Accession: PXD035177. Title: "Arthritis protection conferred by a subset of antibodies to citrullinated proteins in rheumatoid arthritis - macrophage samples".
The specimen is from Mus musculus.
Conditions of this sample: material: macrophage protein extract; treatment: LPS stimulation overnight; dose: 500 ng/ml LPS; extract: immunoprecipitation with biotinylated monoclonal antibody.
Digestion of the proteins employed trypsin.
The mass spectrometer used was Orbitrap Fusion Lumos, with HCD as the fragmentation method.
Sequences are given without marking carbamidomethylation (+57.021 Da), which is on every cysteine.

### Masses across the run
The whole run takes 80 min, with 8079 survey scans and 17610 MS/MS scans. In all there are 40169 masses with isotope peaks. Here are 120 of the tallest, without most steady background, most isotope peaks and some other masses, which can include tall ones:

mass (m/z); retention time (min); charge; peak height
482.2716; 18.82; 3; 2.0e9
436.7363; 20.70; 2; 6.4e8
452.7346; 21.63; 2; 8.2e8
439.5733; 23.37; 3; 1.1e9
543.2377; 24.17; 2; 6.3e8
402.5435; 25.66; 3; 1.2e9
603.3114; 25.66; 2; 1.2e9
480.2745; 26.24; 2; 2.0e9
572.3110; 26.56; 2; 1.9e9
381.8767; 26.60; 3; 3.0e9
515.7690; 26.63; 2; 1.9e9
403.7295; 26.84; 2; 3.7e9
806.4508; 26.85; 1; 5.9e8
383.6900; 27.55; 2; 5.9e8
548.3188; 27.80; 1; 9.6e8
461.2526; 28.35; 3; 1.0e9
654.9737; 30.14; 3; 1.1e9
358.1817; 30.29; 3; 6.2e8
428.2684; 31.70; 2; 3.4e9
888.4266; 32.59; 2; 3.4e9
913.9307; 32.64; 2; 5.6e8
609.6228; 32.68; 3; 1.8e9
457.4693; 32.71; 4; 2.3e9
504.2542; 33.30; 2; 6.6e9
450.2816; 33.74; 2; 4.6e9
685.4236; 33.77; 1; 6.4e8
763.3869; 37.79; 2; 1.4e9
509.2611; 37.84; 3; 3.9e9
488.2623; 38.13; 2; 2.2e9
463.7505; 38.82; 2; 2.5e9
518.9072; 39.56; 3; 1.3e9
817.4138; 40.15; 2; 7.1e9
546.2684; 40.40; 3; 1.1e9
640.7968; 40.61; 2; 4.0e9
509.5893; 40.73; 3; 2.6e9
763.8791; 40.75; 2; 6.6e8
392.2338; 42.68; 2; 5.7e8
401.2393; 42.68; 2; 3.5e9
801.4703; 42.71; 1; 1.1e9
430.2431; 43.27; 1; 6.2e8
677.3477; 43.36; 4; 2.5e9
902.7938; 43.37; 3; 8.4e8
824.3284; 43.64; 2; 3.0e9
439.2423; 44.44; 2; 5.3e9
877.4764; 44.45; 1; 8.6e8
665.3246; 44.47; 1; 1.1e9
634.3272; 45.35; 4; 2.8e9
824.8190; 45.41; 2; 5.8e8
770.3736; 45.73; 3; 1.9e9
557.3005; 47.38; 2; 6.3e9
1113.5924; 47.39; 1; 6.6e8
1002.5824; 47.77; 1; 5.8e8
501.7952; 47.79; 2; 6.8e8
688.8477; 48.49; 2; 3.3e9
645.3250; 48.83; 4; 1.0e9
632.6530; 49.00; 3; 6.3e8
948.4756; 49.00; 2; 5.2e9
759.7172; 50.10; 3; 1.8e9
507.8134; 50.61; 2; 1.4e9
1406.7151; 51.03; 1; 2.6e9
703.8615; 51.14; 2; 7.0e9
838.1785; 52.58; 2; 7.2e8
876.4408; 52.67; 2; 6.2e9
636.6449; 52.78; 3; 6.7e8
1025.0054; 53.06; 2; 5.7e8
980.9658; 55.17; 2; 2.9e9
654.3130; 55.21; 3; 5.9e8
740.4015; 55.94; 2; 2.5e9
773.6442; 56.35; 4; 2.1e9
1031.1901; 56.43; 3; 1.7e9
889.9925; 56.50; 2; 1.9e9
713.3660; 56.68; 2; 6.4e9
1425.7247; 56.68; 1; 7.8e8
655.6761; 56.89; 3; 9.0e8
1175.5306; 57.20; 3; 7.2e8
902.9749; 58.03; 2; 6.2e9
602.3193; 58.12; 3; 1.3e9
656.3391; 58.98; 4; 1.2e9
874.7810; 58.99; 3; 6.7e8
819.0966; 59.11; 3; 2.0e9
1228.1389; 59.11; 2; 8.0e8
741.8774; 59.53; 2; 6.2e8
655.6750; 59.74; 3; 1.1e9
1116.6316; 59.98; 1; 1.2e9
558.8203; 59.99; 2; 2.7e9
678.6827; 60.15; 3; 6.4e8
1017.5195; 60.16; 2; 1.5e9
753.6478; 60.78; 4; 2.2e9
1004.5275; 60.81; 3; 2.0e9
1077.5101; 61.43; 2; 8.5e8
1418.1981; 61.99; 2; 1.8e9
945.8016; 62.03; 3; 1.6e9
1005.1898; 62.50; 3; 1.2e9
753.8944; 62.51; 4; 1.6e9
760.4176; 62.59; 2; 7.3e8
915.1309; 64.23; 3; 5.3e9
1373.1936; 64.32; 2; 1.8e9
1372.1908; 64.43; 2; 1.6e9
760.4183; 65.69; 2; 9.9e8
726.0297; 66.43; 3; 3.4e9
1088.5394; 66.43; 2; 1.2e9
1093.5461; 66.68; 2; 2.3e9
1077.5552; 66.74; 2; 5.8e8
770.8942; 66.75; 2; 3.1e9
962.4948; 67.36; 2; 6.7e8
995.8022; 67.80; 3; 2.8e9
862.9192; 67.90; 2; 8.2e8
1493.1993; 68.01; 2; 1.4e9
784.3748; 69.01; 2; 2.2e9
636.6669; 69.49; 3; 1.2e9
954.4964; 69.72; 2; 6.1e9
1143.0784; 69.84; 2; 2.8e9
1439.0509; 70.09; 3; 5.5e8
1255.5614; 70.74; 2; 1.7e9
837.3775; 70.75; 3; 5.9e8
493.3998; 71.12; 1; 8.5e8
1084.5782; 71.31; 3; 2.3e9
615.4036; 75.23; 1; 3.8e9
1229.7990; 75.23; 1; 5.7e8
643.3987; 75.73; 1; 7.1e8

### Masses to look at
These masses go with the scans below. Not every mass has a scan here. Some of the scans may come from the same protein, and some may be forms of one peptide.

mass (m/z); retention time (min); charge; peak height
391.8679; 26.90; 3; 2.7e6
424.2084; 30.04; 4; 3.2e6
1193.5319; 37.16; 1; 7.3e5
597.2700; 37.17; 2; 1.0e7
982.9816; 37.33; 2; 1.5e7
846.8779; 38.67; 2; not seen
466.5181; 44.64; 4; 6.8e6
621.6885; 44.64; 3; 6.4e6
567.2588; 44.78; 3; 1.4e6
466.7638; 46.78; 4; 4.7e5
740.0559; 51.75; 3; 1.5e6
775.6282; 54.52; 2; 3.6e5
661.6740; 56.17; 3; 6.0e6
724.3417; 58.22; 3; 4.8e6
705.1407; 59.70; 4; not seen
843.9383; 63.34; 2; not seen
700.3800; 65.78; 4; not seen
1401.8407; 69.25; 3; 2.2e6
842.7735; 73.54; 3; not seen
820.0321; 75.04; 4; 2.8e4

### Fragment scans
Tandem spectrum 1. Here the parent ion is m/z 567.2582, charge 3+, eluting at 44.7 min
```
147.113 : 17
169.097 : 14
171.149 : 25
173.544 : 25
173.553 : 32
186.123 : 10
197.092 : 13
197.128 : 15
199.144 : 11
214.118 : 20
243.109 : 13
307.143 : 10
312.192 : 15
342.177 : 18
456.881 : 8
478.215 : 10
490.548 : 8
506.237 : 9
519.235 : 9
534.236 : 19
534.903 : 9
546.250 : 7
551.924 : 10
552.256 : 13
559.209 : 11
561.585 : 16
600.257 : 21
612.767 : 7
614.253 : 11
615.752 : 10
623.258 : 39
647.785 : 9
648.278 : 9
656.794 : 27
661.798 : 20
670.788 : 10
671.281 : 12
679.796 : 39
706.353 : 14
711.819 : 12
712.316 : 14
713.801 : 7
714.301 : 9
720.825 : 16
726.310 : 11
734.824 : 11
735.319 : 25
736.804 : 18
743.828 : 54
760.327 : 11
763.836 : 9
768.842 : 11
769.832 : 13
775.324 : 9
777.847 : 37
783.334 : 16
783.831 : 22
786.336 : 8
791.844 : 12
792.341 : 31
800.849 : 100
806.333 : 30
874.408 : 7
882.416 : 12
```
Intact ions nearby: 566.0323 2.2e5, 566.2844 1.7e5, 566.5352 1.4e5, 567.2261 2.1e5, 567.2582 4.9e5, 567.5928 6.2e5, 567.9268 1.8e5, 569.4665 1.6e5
Peaks accounted for: -
Best candidate: none found

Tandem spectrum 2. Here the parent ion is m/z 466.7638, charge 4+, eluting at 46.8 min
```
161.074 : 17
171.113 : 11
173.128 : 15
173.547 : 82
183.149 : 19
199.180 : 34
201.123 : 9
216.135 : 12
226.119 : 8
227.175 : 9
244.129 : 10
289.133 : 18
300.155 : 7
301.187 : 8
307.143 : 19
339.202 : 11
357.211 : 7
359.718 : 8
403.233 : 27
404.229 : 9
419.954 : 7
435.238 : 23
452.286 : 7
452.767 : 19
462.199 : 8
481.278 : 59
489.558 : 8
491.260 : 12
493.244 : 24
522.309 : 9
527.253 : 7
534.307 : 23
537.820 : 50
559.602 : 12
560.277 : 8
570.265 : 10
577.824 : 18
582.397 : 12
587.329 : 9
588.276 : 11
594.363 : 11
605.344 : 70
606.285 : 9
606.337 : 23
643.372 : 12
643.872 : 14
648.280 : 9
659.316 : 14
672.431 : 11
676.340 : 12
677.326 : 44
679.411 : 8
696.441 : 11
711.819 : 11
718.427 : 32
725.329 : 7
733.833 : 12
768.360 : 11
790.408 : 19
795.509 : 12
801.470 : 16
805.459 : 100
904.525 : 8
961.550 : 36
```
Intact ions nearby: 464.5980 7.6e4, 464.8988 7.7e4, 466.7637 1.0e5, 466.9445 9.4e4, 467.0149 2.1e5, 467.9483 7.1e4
Peaks accounted for: 491.260 y_4; 961.550 y_9; 481.278 y_9++; 537.820 y_10++; 594.363 y_11++; 201.123 b_2; 173.128 a_2
Best candidate: ISVNDFIIKASALACLK as its M+1 isotope (0.25); alternatively ISVN(+0.98)DFIIKASALACLK (0.20)
The extra dalton could be deamidation or an isotope peak.
Source protein: Dihydrolipoyllysine-residue acetyltransferase component of pyruvate dehydrogenase complex, mitochondrial (Dlat, Q8BMF4), if the peptide is right

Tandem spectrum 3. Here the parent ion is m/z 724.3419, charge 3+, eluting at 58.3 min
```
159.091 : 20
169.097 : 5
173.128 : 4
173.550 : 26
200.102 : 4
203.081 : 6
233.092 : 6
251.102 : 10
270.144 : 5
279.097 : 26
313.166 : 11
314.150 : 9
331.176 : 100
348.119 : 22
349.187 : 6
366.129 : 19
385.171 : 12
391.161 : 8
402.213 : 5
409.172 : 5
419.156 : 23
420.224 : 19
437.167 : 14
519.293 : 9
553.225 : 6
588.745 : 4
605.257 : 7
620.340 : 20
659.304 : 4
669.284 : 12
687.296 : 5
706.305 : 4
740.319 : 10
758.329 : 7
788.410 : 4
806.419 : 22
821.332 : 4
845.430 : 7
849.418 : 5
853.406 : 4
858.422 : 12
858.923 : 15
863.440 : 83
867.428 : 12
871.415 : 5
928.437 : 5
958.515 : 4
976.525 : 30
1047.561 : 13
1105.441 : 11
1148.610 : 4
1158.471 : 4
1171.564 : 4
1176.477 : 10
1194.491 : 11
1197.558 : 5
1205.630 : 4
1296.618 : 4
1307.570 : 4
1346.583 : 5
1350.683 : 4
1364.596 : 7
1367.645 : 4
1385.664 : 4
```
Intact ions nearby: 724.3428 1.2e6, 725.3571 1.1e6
Peaks accounted for: 976.525 y_9; 1047.561 y_10; 706.305 b_13++; 858.422 y_8-NH3
Best candidate: LQ(+0.98)EM(+15.99)SSKTDSATDTTAPKSR (0.25)
Source protein: Fatty acid synthase (Fasn, P19096), if the peptide is right

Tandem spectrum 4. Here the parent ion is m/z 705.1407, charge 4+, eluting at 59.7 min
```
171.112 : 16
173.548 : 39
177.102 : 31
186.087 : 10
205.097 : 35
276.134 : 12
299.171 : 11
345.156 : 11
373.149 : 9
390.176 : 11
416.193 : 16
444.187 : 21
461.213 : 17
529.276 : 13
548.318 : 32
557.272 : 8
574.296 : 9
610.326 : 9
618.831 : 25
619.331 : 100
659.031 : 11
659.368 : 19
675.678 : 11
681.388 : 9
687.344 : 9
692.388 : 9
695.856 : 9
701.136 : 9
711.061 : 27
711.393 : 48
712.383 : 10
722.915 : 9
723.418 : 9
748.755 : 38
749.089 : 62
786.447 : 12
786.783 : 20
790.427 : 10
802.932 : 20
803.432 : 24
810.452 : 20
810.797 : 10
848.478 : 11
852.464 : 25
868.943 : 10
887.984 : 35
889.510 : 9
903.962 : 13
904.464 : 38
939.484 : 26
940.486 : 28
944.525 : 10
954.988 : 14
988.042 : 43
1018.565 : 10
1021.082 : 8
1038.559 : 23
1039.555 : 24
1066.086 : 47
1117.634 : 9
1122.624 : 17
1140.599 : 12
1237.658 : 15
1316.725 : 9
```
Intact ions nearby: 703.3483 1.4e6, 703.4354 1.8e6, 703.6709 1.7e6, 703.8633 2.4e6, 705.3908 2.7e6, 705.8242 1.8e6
Peaks accounted for: -
Best candidate: unknown

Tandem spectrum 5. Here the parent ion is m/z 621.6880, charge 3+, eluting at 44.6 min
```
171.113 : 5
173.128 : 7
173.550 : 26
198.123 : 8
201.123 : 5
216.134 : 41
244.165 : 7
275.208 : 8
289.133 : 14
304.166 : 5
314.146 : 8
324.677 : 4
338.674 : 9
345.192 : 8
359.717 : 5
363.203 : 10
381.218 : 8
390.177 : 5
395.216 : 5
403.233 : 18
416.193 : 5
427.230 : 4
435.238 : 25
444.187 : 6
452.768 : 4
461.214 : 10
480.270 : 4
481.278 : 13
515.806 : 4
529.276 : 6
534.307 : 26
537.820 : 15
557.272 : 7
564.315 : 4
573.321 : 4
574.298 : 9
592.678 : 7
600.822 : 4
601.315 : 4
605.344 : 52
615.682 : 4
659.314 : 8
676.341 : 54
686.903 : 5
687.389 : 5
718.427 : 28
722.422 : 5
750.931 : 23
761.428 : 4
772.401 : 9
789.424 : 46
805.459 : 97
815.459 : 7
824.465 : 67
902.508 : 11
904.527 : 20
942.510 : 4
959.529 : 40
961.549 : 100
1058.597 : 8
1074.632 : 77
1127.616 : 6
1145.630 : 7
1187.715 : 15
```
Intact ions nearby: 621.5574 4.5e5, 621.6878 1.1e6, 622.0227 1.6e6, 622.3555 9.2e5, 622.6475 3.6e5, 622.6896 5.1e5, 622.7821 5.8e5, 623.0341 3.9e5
Peaks accounted for: 961.549 y_9; 481.278 y_9++; 1074.632 y_10; 537.820 y_10++; 1187.715 y_11; 201.123 b_2; 676.341 b_6; 789.424 b_7; 902.508 b_8; 515.806 b_9++; 686.903 b_13++; 722.422 b_14++; 815.459 y_8-H2O; 659.314 b_6-NH3; 772.401 b_7-NH3; 173.128 a_2; 761.428 a_7; 615.682 precursor-H2O+++
Best candidate: ISVNDFIIKASALACLK (0.90)
Source protein: Dihydrolipoyllysine-residue acetyltransferase component of pyruvate dehydrogenase complex, mitochondrial (Dlat, Q8BMF4)

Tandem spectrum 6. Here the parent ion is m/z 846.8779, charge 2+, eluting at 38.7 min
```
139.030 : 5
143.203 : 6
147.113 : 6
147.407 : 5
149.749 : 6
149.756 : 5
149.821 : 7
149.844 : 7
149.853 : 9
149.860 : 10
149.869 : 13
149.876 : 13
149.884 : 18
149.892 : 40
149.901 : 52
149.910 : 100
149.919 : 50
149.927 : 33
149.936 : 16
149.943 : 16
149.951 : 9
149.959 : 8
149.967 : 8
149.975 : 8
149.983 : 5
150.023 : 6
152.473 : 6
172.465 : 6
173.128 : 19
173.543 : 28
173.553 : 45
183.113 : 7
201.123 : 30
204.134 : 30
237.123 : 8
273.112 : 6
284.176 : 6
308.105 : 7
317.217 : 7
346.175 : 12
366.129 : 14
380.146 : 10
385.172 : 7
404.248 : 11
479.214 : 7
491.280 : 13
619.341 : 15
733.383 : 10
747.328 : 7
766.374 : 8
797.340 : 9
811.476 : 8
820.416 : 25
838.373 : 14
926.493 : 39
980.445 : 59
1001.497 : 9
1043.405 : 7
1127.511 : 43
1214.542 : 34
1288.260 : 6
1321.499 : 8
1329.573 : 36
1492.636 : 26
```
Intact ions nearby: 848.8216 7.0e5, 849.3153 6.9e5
Peaks accounted for: 147.113 y_1; 204.134 y_2; 317.217 y_3; 404.248 y_4; 491.280 y_5; 619.341 y_7; 733.383 y_8; 820.416 y_9; 980.445 y_10; 1127.511 y_11; 1214.542 y_12; 1329.573 y_13; 1492.636 y_14; 797.340 y_15++; 201.123 b_2; 479.214 b_4; 183.113 b_2-H2O; 346.175 b_3-H2O; 173.128 a_2; 838.373 precursor-NH3++; 366.129 int(YDS); 380.146 int(TYD)
Best candidate: VTYDSFCSNGASSIGK (0.99)
Source protein: Integrin beta-2 (Itgb2, P11835)

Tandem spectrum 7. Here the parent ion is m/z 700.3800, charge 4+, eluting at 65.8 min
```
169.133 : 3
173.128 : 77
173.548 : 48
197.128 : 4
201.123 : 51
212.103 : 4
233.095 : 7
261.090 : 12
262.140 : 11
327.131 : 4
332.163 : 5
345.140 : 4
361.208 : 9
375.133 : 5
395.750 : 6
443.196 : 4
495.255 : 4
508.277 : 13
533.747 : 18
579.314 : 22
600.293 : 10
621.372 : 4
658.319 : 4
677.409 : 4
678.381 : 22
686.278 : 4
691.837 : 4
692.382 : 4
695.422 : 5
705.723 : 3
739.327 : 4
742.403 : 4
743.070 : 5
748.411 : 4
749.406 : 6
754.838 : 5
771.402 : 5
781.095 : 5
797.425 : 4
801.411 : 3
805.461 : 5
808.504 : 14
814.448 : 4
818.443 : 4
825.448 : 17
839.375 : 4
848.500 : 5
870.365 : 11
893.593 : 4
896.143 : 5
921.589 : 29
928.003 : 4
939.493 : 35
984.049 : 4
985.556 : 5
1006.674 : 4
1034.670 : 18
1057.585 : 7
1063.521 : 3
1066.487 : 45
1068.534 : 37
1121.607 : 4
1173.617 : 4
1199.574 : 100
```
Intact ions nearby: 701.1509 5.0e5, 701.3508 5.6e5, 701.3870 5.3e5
Peaks accounted for: 621.372 y_5; 848.500 y_7; 985.556 y_8; 692.382 y_12++; 749.406 y_13++; 984.049 y_17++; 1057.585 y_18++; 1121.607 y_19++; 781.095 y_20+++; 201.123 b_2; 1173.617 b_10; 173.128 a_2; 327.131 int(SEQ-H2O); 345.140 int(SEQ)
Best candidate: ISEQVQFLDIKNPLGMHNLLAYVR (0.90)
Source protein: Antiviral innate immune response effector IFIT1 (Ifit1, Q64282)

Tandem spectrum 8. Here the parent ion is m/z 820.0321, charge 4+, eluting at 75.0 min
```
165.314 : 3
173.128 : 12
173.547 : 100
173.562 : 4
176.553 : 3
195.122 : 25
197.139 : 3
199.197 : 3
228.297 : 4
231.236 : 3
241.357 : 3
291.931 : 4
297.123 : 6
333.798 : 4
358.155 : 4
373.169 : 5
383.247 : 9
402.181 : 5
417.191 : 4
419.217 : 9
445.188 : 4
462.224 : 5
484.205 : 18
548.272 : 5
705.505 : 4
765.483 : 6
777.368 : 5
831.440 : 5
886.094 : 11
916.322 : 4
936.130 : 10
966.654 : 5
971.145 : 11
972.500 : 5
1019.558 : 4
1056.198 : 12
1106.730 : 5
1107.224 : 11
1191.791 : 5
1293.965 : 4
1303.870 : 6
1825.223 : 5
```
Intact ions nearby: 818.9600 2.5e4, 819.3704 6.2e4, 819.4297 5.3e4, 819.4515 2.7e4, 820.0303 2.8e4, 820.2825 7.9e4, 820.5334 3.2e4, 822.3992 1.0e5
Peaks accounted for: 1303.870 y_11; 886.094 y_16++; 971.145 y_18++; 1056.198 y_20++; 1106.730 y_21++; 173.128 a_2; 1107.224 y_21++ iso1
Best candidate: SLPVLTIVAAVTGIAVAAIVIILVSLVYLKKK as its M+1 isotope (0.60)
Source protein: Low affinity immunoglobulin gamma Fc region receptor II (Fcgr2, P08101), if the peptide is right

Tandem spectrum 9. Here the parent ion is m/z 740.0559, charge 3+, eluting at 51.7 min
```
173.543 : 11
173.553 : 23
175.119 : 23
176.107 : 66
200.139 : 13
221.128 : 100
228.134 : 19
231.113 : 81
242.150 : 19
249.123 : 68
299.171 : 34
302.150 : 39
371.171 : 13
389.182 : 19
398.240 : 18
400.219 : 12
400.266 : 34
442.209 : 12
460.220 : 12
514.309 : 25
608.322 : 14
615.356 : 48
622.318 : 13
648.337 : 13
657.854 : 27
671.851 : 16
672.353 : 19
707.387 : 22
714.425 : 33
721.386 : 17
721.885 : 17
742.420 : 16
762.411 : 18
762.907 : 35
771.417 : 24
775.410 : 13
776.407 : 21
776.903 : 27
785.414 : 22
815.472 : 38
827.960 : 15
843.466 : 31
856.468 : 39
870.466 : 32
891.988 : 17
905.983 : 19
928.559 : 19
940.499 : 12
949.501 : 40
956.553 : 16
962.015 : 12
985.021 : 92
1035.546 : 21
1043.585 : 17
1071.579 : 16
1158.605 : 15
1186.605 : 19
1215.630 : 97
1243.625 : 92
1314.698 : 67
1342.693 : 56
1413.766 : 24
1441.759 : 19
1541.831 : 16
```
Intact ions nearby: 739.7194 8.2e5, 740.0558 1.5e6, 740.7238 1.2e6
Peaks accounted for: -
Best candidate: unidentified

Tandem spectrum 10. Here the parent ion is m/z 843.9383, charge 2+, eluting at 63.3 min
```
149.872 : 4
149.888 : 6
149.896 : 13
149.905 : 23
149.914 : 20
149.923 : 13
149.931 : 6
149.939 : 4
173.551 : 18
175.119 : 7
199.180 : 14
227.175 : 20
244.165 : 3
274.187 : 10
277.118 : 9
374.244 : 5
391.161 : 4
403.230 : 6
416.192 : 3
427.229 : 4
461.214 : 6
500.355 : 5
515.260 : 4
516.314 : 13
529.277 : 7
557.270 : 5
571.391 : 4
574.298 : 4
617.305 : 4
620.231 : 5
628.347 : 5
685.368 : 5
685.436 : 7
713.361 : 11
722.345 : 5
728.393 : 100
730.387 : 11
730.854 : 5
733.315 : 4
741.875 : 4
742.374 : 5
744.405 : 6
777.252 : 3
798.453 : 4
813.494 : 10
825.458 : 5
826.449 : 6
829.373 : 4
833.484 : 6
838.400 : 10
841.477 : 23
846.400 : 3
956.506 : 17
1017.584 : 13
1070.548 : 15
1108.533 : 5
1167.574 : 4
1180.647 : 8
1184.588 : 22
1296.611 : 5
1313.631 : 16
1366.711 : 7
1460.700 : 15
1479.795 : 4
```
Peaks accounted for: 175.119 y_1; 274.187 y_2; 403.230 y_3; 516.314 y_4; 728.393 y_6; 841.477 y_7; 956.506 y_8; 1070.548 y_9; 1184.588 y_10; 1313.631 y_11; 1460.700 y_12; 730.854 y_12++; 227.175 b_2; 374.244 b_3; 846.400 b_7; 1167.574 y_10-NH3; 1296.611 y_11-NH3; 722.345 y_12-NH3++; 713.361 b_6-H2O; 829.373 b_7-NH3; 199.180 a_2; 277.118 int(FE); 391.161 int(FEN)
Best candidate: LLFENNDIPDLEVR (0.99)
Source protein: Antiviral innate immune response effector IFIT1 (Ifit1, Q64282)

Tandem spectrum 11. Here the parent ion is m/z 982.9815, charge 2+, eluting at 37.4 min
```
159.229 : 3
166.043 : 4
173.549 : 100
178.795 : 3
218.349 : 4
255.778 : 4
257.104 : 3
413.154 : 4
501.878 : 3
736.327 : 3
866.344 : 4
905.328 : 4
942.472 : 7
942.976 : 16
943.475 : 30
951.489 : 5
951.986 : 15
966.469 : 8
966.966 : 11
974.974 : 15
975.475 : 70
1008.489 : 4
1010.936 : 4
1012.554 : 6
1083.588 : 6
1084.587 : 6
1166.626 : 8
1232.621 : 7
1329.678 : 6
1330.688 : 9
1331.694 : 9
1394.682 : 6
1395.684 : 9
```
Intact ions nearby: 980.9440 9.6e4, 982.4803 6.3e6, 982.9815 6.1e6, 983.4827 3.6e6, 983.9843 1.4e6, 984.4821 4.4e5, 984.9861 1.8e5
Peaks accounted for: -
Best candidate: no peptide assigned

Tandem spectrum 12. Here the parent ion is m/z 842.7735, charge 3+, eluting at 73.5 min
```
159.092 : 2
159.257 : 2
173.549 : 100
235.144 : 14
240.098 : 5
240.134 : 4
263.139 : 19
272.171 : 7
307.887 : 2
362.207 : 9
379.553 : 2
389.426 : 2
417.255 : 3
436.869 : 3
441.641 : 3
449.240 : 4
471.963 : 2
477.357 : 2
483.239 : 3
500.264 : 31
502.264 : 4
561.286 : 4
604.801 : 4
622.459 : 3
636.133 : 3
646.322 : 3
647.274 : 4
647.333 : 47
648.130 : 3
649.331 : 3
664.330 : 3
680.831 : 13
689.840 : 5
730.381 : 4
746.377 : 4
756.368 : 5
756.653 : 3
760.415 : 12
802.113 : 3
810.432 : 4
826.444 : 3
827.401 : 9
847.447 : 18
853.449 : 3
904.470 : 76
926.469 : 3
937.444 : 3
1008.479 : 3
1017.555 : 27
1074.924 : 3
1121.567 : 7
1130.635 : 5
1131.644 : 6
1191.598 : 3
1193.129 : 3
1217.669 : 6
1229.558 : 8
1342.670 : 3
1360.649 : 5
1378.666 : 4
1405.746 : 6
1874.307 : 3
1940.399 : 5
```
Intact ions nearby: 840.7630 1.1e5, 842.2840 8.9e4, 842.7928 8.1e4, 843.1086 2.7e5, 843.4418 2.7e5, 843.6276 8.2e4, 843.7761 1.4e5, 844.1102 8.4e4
Peaks accounted for: 272.171 y_2; 500.264 y_4; 647.333 y_5; 760.415 y_6; 847.447 y_7; 904.470 y_8; 1017.555 y_9; 1130.635 y_10; 1217.669 y_11; 1405.746 y_13; 263.139 b_2; 362.207 b_3; 449.240 b_4; 664.330 b_7; 937.444 b_9; 1008.479 b_10; 1121.567 b_11; 483.239 y_4-NH3; 502.264 b_5-H2O; 646.322 b_7-H2O; 1378.666 b_14-H2O; 235.144 a_2; 1131.644 y_10 iso1
Best candidate: YVVSAGSLCALSTSLLGSIFPMPR (0.90)

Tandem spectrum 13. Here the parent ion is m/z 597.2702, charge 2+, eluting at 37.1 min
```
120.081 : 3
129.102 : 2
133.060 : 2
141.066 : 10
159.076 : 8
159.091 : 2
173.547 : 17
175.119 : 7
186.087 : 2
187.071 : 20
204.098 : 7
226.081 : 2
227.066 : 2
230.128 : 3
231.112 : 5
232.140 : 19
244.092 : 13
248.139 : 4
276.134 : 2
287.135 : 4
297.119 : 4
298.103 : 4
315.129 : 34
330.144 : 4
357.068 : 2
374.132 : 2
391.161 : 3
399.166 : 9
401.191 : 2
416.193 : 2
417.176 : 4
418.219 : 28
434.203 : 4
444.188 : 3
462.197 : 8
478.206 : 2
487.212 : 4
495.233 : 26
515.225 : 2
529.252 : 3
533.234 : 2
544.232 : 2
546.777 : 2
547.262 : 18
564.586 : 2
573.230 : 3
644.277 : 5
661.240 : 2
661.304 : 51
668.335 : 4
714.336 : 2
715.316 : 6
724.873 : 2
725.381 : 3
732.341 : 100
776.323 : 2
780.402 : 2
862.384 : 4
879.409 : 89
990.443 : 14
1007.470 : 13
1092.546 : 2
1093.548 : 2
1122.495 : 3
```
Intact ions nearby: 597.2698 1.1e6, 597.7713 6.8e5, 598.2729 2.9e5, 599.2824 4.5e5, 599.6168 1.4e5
Peaks accounted for: 175.119 y_1; 232.140 y_2; 418.219 y_3; 547.262 y_4; 661.304 y_5; 732.341 y_6; 879.409 y_7; 1007.470 y_8; 1122.495 y_9; 187.071 b_2; 315.129 b_3; 462.197 b_4; 533.234 b_5; 776.323 b_7; 401.191 y_3-NH3; 529.252 y_4-H2O; 644.277 y_5-NH3; 714.336 y_6-H2O; 715.316 y_6-NH3; 862.384 y_7-NH3; 990.443 y_8-NH3; 495.233 y_8-H2O++; 297.119 b_3-H2O; 298.103 b_3-NH3; 444.188 b_4-H2O; 515.225 b_5-H2O; 159.076 a_2; 287.135 a_3; 434.203 a_4; 186.087 int(AN); 244.092 int(DQ); 248.139 int(QF-CO); 276.134 int(QF); 391.161 int(DQF); 120.081 immonium F; 159.091 immonium W
Best candidate: ADQFANEWGR (0.99)
Source protein: Serum amyloid A-3 protein (Saa3, P04918)

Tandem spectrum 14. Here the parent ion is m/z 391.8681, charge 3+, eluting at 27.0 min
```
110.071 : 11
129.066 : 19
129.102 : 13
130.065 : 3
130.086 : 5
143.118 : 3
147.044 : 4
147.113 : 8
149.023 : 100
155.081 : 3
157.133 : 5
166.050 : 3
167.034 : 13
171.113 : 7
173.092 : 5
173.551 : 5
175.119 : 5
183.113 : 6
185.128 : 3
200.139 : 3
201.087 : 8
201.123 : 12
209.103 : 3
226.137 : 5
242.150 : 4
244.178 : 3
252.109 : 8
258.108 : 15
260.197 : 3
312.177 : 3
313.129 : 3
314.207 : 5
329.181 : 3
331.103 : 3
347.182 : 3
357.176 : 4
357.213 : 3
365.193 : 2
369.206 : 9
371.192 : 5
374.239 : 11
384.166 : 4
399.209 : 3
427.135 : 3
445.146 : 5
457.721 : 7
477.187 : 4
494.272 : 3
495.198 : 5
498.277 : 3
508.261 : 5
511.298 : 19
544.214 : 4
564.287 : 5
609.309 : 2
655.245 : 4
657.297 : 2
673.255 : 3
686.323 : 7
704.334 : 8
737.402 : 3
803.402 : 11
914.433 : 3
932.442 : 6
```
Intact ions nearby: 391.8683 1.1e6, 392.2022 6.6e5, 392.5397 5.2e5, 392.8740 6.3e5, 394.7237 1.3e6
Peaks accounted for: 147.113 y_1; 260.197 y_2; 374.239 y_3; 511.298 y_4; 803.402 y_6; 932.442 y_7; 171.113 b_2; 242.150 b_3; 371.192 b_4; 129.102 y_1-H2O; 130.086 y_1-NH3; 357.213 y_3-NH3; 494.272 y_4-NH3; 914.433 y_7-H2O; 457.721 y_7-H2O++; 143.118 a_2; 258.108 int(GAE); 365.193 int(HNL); 544.214 int(EYHN); 110.071 immonium H
Best candidate: IGAEEYHNLK (0.75)

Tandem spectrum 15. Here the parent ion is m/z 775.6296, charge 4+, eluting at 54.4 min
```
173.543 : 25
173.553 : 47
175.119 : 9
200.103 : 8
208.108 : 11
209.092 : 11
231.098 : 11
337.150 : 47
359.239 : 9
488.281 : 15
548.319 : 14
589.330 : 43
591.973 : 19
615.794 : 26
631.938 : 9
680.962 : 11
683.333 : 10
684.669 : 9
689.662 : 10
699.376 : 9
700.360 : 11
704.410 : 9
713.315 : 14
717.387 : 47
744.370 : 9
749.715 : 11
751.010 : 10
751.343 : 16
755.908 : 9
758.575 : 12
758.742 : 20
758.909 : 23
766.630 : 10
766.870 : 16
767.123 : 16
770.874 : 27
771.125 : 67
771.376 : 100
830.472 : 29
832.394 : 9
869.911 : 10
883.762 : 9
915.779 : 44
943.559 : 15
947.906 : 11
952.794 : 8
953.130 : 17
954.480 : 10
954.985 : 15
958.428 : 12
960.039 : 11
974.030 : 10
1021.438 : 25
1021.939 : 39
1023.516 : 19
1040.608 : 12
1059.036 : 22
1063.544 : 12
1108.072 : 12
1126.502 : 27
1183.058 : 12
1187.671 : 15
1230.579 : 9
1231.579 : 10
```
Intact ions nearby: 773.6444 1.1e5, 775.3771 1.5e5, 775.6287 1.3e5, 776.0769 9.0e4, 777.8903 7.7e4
Peaks accounted for: 175.119 y_1; 359.239 y_3; 488.281 y_4; 589.330 y_5; 717.387 y_6; 830.472 y_7; 943.559 y_8; 1040.608 y_9; 1187.671 y_10; 954.480 y_16++; 1108.072 y_19++; 915.779 y_23+++; 699.376 y_6-H2O; 700.360 y_6-NH3; 208.108 b_2-H2O; 209.092 b_2-NH3; 337.150 b_3-NH3; 947.906 b_16-NH3++; 1021.438 b_17-NH3++; 1126.502 b_19-NH3++; 1183.058 b_20-NH3++; 770.874 precursor-H2O++++; 771.125 precursor-NH3++++; 231.098 int(TE); 771.376 precursor-NH3++++ iso1; 954.985 y_16++ iso1; 1021.939 b_17-NH3++ iso1
Best candidate: QPQPCCLVAHNGDRYDFPLLQTELAR as its M+1 isotope (0.85)
Source protein: Three-prime repair exonuclease 1 (Trex1, Q91XB0)

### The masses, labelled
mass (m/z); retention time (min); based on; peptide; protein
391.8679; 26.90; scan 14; IGAEEYHNLK (uncertain); -
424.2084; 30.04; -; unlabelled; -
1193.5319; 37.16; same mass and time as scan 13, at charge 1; ADQFANEWGR; Saa3
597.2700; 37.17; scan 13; ADQFANEWGR; Saa3
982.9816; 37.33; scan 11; unlabelled; -
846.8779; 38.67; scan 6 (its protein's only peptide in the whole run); VTYDSFCSNGASSIGK; Itgb2 (rests on one peptide)
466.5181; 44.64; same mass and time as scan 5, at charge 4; ISVNDFIIKASALACLK; Dlat
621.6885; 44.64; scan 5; ISVNDFIIKASALACLK; Dlat
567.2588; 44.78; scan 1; unlabelled; -
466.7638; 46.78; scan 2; ISVNDFIIKASALACLK as its M+1 isotope (only a guess); Dlat, if the peptide is right
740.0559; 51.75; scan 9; unlabelled; -
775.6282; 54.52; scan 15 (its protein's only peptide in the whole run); QPQPCCLVAHNGDRYDFPLLQTELAR as its M+1 isotope; Trex1 (rests on one peptide)
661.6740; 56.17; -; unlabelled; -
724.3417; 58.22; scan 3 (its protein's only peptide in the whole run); LQ(+0.98)EM(+15.99)SSKTDSATDTTAPKSR (only a guess); Fasn, if the peptide is right (rests on one peptide)
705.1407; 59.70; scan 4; unlabelled; -
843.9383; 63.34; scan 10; LLFENNDIPDLEVR; Ifit1
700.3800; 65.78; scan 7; ISEQVQFLDIKNPLGMHNLLAYVR; Ifit1
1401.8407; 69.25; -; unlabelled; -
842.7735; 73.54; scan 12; YVVSAGSLCALSTSLLGSIFPMPR; -
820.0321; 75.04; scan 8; SLPVLTIVAAVTGIAVAAIVIILVSLVYLKKK as its M+1 isotope (uncertain); Fcgr2, if the peptide is right

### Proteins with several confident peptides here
- Scans 7 and 10: 2 peptides of Antiviral innate immune response effector IFIT1 (Ifit1, Q64282). These scans cover residues 25-62 of its 463 residues.